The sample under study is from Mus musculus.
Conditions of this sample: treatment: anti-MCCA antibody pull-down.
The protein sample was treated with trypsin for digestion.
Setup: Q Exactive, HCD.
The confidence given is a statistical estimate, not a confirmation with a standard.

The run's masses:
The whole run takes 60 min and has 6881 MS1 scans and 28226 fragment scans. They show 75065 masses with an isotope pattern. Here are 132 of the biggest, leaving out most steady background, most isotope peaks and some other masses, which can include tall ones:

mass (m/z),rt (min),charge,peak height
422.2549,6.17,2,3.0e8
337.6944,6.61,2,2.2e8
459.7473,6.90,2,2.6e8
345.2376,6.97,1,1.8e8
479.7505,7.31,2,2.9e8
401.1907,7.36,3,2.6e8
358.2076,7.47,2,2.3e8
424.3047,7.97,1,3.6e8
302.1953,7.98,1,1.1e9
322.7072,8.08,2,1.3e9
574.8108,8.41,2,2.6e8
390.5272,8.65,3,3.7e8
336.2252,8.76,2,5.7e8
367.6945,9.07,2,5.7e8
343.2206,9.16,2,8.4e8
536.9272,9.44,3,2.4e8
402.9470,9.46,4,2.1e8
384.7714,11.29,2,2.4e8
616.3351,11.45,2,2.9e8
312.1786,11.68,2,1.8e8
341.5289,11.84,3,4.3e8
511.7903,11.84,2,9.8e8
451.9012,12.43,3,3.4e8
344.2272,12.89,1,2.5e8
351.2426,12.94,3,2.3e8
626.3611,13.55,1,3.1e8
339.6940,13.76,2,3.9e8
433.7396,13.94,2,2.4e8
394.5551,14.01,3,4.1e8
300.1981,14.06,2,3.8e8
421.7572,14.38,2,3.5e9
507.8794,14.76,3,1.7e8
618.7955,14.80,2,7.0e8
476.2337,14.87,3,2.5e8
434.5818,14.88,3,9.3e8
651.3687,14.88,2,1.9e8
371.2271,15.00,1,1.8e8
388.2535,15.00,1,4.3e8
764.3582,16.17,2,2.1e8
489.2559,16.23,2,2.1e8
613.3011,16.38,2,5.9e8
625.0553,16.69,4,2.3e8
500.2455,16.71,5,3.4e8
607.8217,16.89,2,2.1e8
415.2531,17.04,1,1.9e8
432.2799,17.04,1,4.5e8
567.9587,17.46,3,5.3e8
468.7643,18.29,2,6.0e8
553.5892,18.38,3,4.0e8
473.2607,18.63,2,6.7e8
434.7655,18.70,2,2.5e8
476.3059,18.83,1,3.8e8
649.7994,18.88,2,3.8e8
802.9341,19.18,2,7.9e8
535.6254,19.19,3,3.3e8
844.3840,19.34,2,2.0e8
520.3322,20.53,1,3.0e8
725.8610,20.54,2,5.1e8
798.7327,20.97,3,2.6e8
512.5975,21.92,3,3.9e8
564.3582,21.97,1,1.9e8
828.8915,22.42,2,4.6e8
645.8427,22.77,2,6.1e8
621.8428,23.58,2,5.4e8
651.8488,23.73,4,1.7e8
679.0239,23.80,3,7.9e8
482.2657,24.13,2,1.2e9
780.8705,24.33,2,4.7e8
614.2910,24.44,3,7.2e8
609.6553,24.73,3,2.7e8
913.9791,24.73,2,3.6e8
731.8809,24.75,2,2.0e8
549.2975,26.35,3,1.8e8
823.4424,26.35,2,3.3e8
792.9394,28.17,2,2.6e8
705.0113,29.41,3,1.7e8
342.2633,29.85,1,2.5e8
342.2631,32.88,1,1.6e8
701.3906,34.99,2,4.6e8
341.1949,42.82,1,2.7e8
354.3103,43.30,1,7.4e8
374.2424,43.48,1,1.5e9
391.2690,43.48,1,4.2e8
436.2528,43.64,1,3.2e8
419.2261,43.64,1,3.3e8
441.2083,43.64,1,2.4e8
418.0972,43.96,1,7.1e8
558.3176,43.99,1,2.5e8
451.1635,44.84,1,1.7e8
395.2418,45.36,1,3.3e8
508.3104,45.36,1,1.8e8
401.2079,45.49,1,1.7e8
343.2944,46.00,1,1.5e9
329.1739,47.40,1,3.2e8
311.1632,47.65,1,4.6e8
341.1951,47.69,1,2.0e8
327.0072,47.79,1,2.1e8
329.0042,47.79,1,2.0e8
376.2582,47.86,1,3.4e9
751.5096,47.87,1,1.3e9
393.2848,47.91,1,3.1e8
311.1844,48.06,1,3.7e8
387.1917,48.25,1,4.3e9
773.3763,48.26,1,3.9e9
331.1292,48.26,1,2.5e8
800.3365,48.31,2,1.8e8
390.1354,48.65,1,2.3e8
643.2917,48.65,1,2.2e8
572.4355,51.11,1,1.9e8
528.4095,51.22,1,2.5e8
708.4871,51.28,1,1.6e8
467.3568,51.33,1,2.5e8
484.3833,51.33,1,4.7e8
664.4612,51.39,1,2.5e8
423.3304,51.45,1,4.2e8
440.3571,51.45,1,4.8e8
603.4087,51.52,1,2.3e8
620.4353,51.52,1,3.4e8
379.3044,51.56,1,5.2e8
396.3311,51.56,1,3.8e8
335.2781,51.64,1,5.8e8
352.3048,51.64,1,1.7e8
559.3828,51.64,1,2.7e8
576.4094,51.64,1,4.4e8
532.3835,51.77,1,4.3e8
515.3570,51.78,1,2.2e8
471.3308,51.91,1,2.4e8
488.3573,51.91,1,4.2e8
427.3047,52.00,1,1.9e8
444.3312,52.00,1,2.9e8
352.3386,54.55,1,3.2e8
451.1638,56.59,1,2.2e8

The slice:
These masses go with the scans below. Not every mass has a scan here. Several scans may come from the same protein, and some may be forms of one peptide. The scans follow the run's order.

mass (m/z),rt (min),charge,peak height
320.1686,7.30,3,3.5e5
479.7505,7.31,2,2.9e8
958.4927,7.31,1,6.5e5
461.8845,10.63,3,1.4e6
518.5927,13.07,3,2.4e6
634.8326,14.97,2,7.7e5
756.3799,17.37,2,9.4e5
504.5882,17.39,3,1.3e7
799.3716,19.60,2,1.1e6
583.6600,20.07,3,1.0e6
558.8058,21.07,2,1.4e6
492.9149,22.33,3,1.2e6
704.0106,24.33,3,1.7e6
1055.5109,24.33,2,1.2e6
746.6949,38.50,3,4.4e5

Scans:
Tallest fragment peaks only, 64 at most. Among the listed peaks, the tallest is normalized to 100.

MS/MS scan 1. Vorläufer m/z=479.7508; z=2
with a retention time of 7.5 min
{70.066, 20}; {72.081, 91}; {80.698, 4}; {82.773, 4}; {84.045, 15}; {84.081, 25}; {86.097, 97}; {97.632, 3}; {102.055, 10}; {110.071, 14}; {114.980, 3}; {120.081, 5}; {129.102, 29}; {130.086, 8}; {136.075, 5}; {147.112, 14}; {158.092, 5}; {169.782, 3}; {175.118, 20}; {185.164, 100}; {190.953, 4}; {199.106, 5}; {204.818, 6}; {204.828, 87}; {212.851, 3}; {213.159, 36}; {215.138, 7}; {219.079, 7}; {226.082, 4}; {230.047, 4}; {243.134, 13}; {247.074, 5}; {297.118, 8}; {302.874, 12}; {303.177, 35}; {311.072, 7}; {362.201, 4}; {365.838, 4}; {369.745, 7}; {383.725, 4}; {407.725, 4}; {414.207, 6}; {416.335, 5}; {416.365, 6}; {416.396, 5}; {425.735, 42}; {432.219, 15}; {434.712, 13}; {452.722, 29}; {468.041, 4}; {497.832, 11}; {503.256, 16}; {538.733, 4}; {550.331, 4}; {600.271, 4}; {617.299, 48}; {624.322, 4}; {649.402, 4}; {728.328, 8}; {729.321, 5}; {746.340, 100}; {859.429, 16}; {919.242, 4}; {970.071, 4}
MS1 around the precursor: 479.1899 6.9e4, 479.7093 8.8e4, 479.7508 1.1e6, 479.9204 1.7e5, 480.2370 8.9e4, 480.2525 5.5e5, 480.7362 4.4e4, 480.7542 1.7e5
Fragment ions: 175.118 y1 +R | 303.177 y3 +GA | 432.219 y4 +E | 503.256 y5 +A | 617.299 y6 +N | 746.340 y7 +E | 859.429 y8 +L | 213.159 b2 +VL | 158.092 y1-NH3 | 414.207 y4-H2O | 600.271 y6-NH3 | 728.328 y7-H2O | 729.321 y7-NH3 | 185.164 a2 | 215.138 internal-LE-CO | 243.134 internal-LE | 72.081 imm. V | 84.045 imm. E-H2O | 86.097 imm. L/I | 102.055 imm. E
Potential peptides: {"VLENAEGAR": "99%"}

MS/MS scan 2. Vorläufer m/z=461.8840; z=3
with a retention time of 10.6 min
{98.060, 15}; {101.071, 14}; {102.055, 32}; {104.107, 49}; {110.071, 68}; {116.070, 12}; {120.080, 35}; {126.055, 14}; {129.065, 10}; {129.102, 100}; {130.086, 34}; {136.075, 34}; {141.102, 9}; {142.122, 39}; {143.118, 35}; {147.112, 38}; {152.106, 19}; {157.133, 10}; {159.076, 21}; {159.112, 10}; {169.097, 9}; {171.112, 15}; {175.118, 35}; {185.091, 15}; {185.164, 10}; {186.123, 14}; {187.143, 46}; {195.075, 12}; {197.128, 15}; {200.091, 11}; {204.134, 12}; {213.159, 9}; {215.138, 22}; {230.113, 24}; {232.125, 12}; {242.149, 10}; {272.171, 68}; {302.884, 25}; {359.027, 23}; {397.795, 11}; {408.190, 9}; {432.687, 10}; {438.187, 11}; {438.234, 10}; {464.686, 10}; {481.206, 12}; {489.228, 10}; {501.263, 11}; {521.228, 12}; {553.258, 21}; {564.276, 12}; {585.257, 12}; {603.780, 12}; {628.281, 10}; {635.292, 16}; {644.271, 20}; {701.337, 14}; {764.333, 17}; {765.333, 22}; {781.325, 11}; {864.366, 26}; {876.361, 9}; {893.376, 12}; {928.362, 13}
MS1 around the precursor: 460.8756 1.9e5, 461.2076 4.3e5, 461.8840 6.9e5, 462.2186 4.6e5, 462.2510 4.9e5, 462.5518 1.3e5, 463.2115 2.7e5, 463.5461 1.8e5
Fragment ions: 147.112 y1 +K | 408.190 y3 +NM(ox) | 628.281 y5 +YG | 765.333 y6 +H | 928.362 y7 +M(diox) | 464.686 y7++ | 521.228 y8++ +I | 585.257 y10++ +GA | 215.138 b2 +LT | 129.102 y1-H2O | 130.086 y1-NH3 | 564.276 y5-CH4SO | 701.337 y6-CH4SO | 864.366 y7-CH4SO | 432.687 y7-CH4SO++ | 489.228 y8-CH4SO++ | 553.258 y10-CH4SO++ | 197.128 b2-H2O | 187.143 a2 | 230.113 internal-TGA | 242.149 internal-GAI | 110.071 imm. H | 136.075 imm. Y
Potential peptides: {"LTGAIM(diox)HYGNM(ox)K": "90%"}

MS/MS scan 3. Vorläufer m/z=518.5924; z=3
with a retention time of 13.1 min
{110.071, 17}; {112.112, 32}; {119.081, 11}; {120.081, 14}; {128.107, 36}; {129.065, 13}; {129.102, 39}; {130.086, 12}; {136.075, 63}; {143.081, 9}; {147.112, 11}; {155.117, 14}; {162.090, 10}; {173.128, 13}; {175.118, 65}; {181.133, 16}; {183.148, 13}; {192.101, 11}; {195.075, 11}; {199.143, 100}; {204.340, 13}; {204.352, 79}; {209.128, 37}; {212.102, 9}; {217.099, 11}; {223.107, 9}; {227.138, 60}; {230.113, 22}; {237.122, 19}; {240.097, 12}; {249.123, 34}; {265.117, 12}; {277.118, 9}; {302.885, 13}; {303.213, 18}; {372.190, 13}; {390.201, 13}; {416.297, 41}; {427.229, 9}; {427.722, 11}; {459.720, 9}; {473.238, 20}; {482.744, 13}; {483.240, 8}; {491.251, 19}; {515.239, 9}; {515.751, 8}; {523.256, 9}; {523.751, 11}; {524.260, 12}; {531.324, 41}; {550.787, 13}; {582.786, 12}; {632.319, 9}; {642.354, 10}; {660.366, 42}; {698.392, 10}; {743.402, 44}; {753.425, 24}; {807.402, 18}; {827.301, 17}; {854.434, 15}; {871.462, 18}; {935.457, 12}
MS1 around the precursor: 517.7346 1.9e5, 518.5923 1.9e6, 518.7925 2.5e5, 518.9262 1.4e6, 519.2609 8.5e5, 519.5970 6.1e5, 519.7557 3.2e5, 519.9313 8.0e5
Fragment ions: 175.118 y1 +R | 303.213 y2 +K | 416.297 y3 +L | 531.324 y4 +D | 660.366 y5 +E | 807.402 y6 +M(ox) | 935.457 y7 +Q | 582.786 y9++ +TQ | 227.138 b2 +(+26)-LS | 390.201 b3 +Y | 491.251 b4 +T | 642.354 y5-H2O | 743.402 y6-CH4SO | 871.462 y7-CH4SO | 459.720 y7-NH3++ | 523.256 y8-H2O++ | 523.751 y8-NH3++ | 550.787 y9-CH4SO++ | 209.128 b2-H2O | 372.190 b3-H2O | 473.238 b4-H2O | 112.112 a1 | 199.143 a2 | 212.102 internal-TQ-H2O | 230.113 internal-TQ | 237.122 internal-YT-CO | 265.117 internal-YT | 136.075 imm. Y
Potential peptides: {"(+26)-LSYTQQM(ox)EDLKR": "90%"}

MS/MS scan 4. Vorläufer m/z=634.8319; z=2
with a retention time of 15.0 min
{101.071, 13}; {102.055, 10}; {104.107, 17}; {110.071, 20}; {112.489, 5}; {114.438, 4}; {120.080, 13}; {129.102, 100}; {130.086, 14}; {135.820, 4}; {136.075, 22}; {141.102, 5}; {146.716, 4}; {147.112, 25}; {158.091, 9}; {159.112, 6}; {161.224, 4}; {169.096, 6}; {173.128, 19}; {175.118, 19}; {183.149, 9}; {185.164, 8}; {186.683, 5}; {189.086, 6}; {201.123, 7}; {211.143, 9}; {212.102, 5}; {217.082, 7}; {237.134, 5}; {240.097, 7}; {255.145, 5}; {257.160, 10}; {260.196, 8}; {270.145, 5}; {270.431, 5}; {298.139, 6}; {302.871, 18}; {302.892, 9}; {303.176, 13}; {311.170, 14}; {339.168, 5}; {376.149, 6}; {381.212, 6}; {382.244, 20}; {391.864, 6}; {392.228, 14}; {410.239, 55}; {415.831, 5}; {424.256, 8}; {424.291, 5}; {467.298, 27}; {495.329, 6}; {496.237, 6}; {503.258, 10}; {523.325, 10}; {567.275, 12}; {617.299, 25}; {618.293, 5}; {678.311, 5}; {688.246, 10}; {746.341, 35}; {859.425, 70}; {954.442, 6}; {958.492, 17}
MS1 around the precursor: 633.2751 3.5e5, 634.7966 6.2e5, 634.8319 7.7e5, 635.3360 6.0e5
Relative to scan 1, this peptide measures about 310.16 Da heavier. The peaks in common include that scan's y1, y3, y5, y6, y7 and y8. Moved by the same mass: scan 1's b2 to 523.325 (b5 here).
Fragment ions: 175.118 y1 +R | 303.176 y3 +GA | 503.258 y5 +AE | 617.299 y6 +N | 746.341 y7 +E | 859.425 y8 +L | 958.492 y9 +V | 311.170 b3 +(pyro)-QAK | 410.239 b4 +V | 523.325 b5 +L | 158.091 y1-NH3 | 392.228 b4-H2O | 382.244 a4 | 495.329 a5 | 101.071 imm. Q | 102.055 imm. E
Potential peptides: {"(pyro)-QAKVLENAEGAR": "99%"}

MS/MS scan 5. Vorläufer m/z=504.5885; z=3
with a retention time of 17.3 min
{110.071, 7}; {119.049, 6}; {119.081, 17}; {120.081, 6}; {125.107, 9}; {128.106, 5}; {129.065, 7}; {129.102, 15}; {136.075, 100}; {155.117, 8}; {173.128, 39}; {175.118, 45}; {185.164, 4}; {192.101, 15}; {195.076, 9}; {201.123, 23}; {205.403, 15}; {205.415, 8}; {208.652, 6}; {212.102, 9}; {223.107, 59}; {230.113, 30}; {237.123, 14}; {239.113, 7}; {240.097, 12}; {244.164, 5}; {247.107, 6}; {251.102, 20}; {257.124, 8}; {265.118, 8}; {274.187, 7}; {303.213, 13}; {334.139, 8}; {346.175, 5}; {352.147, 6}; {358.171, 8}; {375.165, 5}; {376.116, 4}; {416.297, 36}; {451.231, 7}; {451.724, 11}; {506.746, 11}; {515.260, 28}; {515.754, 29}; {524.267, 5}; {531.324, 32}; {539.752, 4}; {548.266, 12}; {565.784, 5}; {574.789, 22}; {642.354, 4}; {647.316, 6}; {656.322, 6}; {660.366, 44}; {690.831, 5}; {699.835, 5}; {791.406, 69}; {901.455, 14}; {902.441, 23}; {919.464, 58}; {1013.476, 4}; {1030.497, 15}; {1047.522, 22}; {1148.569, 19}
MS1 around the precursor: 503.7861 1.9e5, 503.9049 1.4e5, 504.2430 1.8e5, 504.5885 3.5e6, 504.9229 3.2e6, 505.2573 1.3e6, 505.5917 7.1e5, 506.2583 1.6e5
Relative to scan 3, this peptide measures about 42.01 Da lighter. Recurring here: that scan's y1, y2, y3, y4 and y5.
Fragment ions: 175.118 y1 +R | 303.213 y2 +K | 416.297 y3 +L | 208.652 y3++ | 531.324 y4 +D | 660.366 y5 +E | 791.406 y6 +M | 919.464 y7 +Q | 1047.522 y8 +Q | 524.267 y8++ | 1148.569 y9 +T | 574.789 y9++ | 656.322 y10++ +Y | 699.835 y11++ +S | 201.123 b2 +LS | 642.354 y5-H2O | 901.455 y7-H2O | 902.441 y7-NH3 | 451.231 y7-H2O++ | 451.724 y7-NH3++ | 1030.497 y8-NH3 | 515.260 y8-H2O++ | 515.754 y8-NH3++ | 565.784 y9-H2O++ | 647.316 y10-H2O++ | 690.831 y11-H2O++ | 346.175 b3-H2O | 173.128 a2 | 212.102 internal-TQ-H2O | 223.107 internal-SY-CO | 230.113 internal-TQ | 237.123 internal-YT-CO | 247.107 internal-YT-H2O | 251.102 internal-SY | 257.124 internal-QQ | 265.118 internal-YT | 334.139 internal-SYT-H2O | 352.147 internal-SYT | 358.171 internal-TQQ | 376.116 internal-MED | 136.075 imm. Y
Potential peptides: {"LSYTQQMEDLKR": "99%"}

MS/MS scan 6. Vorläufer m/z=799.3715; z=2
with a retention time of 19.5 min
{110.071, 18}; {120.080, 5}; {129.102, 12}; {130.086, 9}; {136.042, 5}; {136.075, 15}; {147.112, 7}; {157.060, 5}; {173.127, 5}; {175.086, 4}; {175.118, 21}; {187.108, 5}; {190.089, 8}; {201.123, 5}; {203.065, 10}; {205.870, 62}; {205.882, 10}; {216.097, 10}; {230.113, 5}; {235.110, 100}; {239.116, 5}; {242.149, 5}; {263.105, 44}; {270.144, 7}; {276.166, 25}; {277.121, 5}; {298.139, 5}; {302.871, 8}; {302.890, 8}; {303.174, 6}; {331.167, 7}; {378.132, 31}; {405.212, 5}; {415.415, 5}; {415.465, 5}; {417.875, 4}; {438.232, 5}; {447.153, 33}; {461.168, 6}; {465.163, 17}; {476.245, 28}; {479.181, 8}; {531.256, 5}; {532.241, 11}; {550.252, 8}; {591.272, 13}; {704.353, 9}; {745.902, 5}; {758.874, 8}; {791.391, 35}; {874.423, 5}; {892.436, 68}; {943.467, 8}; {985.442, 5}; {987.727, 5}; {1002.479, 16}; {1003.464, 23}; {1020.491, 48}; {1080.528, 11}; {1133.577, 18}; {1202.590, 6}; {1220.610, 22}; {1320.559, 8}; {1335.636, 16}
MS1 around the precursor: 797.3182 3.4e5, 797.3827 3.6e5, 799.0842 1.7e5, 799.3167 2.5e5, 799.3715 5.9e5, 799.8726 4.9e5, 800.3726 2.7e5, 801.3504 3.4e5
Fragment ions: 175.118 y1 +R | 276.166 y2 +T | 405.212 y3 +E | 476.245 y4 +A | 591.272 y5 +D | 704.353 y6 +L | 791.391 y7 +S | 892.436 y8 +T | 1020.491 y9 +Q | 1133.577 y10 +L | 1220.610 y11 +S | 1335.636 y12 +D | 263.105 b2 +M(diox)V | 378.132 b3 +D | 465.163 b4 +S | 874.423 y8-H2O | 1002.479 y9-H2O | 1003.464 y9-NH3 | 1202.590 y11-H2O | 447.153 b4-H2O | 136.042 a1 | 235.110 a2 | 173.127 internal-SL-CO | 201.123 internal-SL | 203.065 internal-DS | 230.113 internal-QT | 242.149 internal-LQ
Potential peptides: {"M(diox)VDSLQTSLDAETR": "85%", "something unlisted": "15%"}

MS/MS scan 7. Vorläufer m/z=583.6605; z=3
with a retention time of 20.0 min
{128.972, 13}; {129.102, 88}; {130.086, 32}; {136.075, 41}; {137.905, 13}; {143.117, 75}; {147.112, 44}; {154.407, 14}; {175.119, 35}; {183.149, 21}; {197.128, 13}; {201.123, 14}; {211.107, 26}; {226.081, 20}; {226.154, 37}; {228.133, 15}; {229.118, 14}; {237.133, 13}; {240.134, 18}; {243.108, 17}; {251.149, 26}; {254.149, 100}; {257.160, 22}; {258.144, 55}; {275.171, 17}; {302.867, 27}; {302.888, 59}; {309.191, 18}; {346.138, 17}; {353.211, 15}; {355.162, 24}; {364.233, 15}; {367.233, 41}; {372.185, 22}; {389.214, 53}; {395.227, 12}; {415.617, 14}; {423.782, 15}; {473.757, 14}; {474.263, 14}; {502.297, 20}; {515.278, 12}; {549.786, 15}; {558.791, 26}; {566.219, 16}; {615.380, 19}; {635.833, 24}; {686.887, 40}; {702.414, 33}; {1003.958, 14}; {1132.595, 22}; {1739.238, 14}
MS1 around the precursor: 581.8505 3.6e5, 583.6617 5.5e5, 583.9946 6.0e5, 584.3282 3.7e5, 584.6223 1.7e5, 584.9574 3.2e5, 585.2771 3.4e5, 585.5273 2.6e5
Fragment ions: 147.112 y1 +K | 275.171 y2 +Q | 389.214 y3 +N | 502.297 y4 +I | 615.380 y5 +L | 702.414 y6 +S | 1132.595 y10 | 254.149 b2 +(+26)-VQ | 367.233 b3 +L | 309.191 b5++ +LH | 473.757 b8++ +SQN | 129.102 y1-H2O | 130.086 y1-NH3 | 257.160 y2-H2O | 258.144 y2-NH3 | 372.185 y3-NH3 | 515.278 b9-H2O++ | 558.791 b10-H2O++ | 226.154 a2 | 201.123 internal-SL | 228.133 internal-IN | 243.108 internal-QN | 251.149 internal-LH | 364.233 internal-LLH | 474.263 b8++ isotope
Potential peptides: {"(+26)-VQLLHSQNTSLINQK": "90%"}

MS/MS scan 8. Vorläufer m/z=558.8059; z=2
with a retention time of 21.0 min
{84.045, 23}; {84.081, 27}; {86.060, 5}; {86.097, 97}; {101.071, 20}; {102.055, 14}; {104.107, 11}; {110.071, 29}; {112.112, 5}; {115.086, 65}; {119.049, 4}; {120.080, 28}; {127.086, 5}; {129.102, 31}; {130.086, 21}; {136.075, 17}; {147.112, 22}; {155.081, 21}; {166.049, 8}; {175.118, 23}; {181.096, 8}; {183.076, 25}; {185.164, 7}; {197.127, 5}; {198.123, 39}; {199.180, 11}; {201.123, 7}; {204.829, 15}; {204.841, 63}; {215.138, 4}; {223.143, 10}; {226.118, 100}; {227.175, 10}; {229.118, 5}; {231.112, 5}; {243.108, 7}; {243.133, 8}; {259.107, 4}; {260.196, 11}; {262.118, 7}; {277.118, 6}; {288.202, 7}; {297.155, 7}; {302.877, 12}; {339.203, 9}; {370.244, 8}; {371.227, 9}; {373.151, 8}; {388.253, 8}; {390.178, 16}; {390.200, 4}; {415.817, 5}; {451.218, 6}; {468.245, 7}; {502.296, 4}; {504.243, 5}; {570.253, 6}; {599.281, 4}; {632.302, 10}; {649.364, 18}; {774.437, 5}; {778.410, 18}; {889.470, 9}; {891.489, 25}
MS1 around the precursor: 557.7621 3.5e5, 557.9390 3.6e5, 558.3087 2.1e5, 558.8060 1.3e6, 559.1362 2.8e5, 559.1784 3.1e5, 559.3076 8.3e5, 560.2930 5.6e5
Fragment ions: 147.112 y1 +K | 260.196 y2 +I | 388.253 y3 +Q | 502.296 y4 +N | 649.364 y5 +F | 778.410 y6 +E | 891.489 y7 +L | 226.118 b2 +(+26)-AQ | 339.203 b3 +L | 468.245 b4 +E | 129.102 y1-H2O | 130.086 y1-NH3 | 370.244 y3-H2O | 371.227 y3-NH3 | 451.218 b4-NH3 | 198.123 a2 | 215.138 internal-LE-CO | 243.108 internal-NQ | 243.133 internal-LE | 259.107 internal-EF-H2O | 262.118 internal-FN | 277.118 internal-EF | 390.178 internal-FNQ | 390.200 internal-LEF | 504.243 internal-LEFN | 84.045 imm. E-H2O | 84.081 imm. K-NH3 | 86.097 imm. L/I | 101.071 imm. Q | 102.055 imm. E | 120.080 imm. F
Potential peptides: {"(+26)-AQLEFNQIK": "85%", "something unlisted": "15%"}

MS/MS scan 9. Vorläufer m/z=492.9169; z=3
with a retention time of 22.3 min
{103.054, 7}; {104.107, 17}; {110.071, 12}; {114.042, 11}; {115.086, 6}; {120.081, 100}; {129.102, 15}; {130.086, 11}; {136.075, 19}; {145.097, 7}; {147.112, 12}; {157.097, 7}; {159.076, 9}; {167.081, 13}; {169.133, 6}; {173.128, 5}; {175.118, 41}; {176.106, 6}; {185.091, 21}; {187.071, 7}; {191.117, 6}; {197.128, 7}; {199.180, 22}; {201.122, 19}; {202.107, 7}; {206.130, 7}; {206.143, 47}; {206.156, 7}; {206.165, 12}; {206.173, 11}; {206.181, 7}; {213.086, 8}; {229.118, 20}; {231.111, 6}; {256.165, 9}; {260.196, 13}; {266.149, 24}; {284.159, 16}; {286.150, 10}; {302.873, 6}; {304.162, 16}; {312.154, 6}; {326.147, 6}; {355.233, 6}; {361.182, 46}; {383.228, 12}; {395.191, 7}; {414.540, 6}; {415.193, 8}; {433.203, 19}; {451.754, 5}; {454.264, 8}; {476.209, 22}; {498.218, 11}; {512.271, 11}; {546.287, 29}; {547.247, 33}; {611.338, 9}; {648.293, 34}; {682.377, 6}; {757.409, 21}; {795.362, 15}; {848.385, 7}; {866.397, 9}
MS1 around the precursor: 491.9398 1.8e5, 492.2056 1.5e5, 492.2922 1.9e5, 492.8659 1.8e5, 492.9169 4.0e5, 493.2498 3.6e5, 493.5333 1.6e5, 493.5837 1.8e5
Fragment ions: 175.118 y1 +R | 304.162 y2 +E | 361.182 y3 +G | 476.209 y4 +D | 547.247 y5 +A | 648.293 y6 +T | 795.362 y7 +F | 866.397 y8 +A | 229.118 b2 +(+26)-TT | 512.271 b5 +PSV | 611.338 b6 +V | 682.377 b7 +A | 286.150 y2-H2O | 848.385 y8-H2O | 395.191 b4-H2O | 201.122 a2 | 157.097 internal-PS-CO | 159.076 internal-AD-CO | 167.081 internal-PS-H2O | 185.091 internal-PS | 187.071 internal-AD | 266.149 internal-PSV-H2O | 284.159 internal-PSV | 383.228 internal-PSVV | 454.264 internal-PSVVA | 120.081 imm. F
Potential peptides: {"(+26)-TTPSVVAFTADGER": "80%", "something unlisted": "20%"}

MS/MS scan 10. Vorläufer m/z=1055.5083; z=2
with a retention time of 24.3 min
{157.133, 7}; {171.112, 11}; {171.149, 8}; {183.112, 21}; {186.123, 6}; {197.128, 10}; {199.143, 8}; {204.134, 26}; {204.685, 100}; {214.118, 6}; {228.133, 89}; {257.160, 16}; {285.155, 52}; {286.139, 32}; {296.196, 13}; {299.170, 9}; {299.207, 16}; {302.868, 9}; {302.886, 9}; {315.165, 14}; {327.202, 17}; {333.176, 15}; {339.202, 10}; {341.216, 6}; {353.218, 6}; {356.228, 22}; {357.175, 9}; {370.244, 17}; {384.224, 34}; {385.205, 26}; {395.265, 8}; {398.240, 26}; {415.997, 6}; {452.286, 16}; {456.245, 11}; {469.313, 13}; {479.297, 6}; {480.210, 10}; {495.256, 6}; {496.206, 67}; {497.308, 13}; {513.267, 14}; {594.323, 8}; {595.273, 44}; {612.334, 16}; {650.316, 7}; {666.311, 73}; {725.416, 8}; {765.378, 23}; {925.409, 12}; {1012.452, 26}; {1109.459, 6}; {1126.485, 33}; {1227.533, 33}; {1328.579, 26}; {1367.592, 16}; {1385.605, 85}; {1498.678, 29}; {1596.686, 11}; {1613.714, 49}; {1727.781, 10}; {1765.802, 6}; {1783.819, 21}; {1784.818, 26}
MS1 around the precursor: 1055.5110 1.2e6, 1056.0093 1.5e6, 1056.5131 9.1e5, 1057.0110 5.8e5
Fragment ions: 204.134 y2 +GK | 333.176 y3 +E | 496.206 y4 +M(diox) | 595.273 y5 +V | 666.311 y6 +A | 765.378 y7 +V | 925.409 y8 +C(cam) | 1012.452 y9 +S | 1126.485 y10 +N | 1227.533 y11 +T | 1328.579 y12 +T | 1385.605 y13 +G | 1498.678 y14 +L | 1613.714 y15 +D | 1783.819 y17 +GI | 228.133 b3 +GAV | 327.202 b4 +V | 384.224 b5 +G | 497.308 b6 +I | 612.334 b7 +D | 725.416 b8 +L | 186.123 y2-H2O | 315.165 y3-H2O | 1109.459 y10-NH3 | 1367.592 y13-H2O | 1596.686 y15-NH3 | 1765.802 y17-H2O | 479.297 b6-H2O | 594.323 b7-H2O | 299.207 a4 | 356.228 a5 | 469.313 a6 | 171.112 internal-AV | 171.149 internal-VV-CO | 199.143 internal-VV | 286.139 internal-GID | 385.205 internal-VGID | 1784.818 y17 isotope
Potential peptides: {"GAVVGIDLGTTNSC(cam)VAVM(diox)EGK": "90%"}

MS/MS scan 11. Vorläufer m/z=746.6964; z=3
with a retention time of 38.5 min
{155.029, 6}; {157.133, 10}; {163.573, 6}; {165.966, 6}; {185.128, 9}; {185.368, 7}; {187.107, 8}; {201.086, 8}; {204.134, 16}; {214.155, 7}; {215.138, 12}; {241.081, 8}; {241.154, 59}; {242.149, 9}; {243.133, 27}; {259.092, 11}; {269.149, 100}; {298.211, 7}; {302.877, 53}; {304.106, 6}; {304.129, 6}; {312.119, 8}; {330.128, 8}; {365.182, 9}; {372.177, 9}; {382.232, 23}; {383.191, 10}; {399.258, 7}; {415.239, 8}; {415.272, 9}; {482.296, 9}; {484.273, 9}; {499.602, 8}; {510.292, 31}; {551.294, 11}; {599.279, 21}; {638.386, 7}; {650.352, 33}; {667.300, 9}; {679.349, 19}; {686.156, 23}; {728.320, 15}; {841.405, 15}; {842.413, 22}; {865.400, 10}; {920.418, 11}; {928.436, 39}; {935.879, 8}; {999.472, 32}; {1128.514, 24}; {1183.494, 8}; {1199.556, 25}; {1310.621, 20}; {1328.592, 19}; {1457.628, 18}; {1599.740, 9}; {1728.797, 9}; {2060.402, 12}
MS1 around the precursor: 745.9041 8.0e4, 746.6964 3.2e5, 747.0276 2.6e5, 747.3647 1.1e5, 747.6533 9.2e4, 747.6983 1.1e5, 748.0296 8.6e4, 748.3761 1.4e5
Fragment ions: 204.134 y2 +GK | 599.279 y5 +HEE | 728.320 y6 +E | 841.405 y7 +L | 928.436 y8 +S | 999.472 y9 +A | 1128.514 y10 +E | 1199.556 y11 +A | 1328.592 y12 +E | 1457.628 y13 +E | 1728.797 y16 +SAL | 269.149 b2 +(+26)-LE | 382.232 b3 +L | 510.292 b4 +Q | 187.107 y2-NH3 | 920.418 y17-NH3++ | 650.352 b6-H2O | 241.154 a2 | 482.296 a4 | 157.133 internal-AL-CO | 185.128 internal-AL | 201.086 internal-EA | 214.155 internal-LQ-CO | 215.138 internal-EL-CO | 241.081 internal-EE-H2O | 242.149 internal-LQ | 243.133 internal-EL | 259.092 internal-EE | 312.119 internal-EEA-H2O | 330.128 internal-EEA | 372.177 internal-LEE
Potential peptides: {"(+26)-LELQSALEEAEASLEHEEGK": "90%"}

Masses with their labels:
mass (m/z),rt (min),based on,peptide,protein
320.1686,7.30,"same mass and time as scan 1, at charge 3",VLENAEGAR,Hspa9
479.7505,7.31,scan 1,VLENAEGAR,Hspa9
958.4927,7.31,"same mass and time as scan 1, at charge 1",VLENAEGAR,Hspa9
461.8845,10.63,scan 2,LTGAIM(diox)HYGNM(ox)K,Myh6
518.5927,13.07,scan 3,(+26)-LSYTQQM(ox)EDLKR,Myh6
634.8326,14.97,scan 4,(pyro)-QAKVLENAEGAR,Hspa9
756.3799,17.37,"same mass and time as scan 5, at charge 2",LSYTQQMEDLKR,Myh6
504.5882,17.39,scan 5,LSYTQQMEDLKR,Myh6
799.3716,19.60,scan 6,M(diox)VDSLQTSLDAETR,Myh6 (or a close relative)
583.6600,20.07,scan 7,(+26)-VQLLHSQNTSLINQK,Myh6 (or a close relative)
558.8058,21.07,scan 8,(+26)-AQLEFNQIK,Myh6 (or a close relative)
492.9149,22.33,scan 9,(+26)-TTPSVVAFTADGER (uncertain),"Hspa9, if the peptide is right"
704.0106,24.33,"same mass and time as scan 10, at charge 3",GAVVGIDLGTTNSC(cam)VAVM(diox)EGK,Hspa9
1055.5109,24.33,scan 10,GAVVGIDLGTTNSC(cam)VAVM(diox)EGK,Hspa9
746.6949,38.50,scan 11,(+26)-LELQSALEEAEASLEHEEGK,Myh6 (or a close relative)

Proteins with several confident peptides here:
- Scans 1, 4 and 10: 3 peptides of Stress-70 protein, mitochondrial (Hspa9, P38647). These scans cover residues 53-85 of its 679 residues. Scan 9 may belong here too.
- Scans 2, 3, 5, 6, 7, 8 and 11: 6 peptides of Myosin-6 (Myh6, Q02566). These scans cover residues 353-364, 1308-1319, 1540-1559, 1563-1571, 1595-1608 and 1715-1729 of its 1938 residues. 4 of the peptides could also come from a close relative.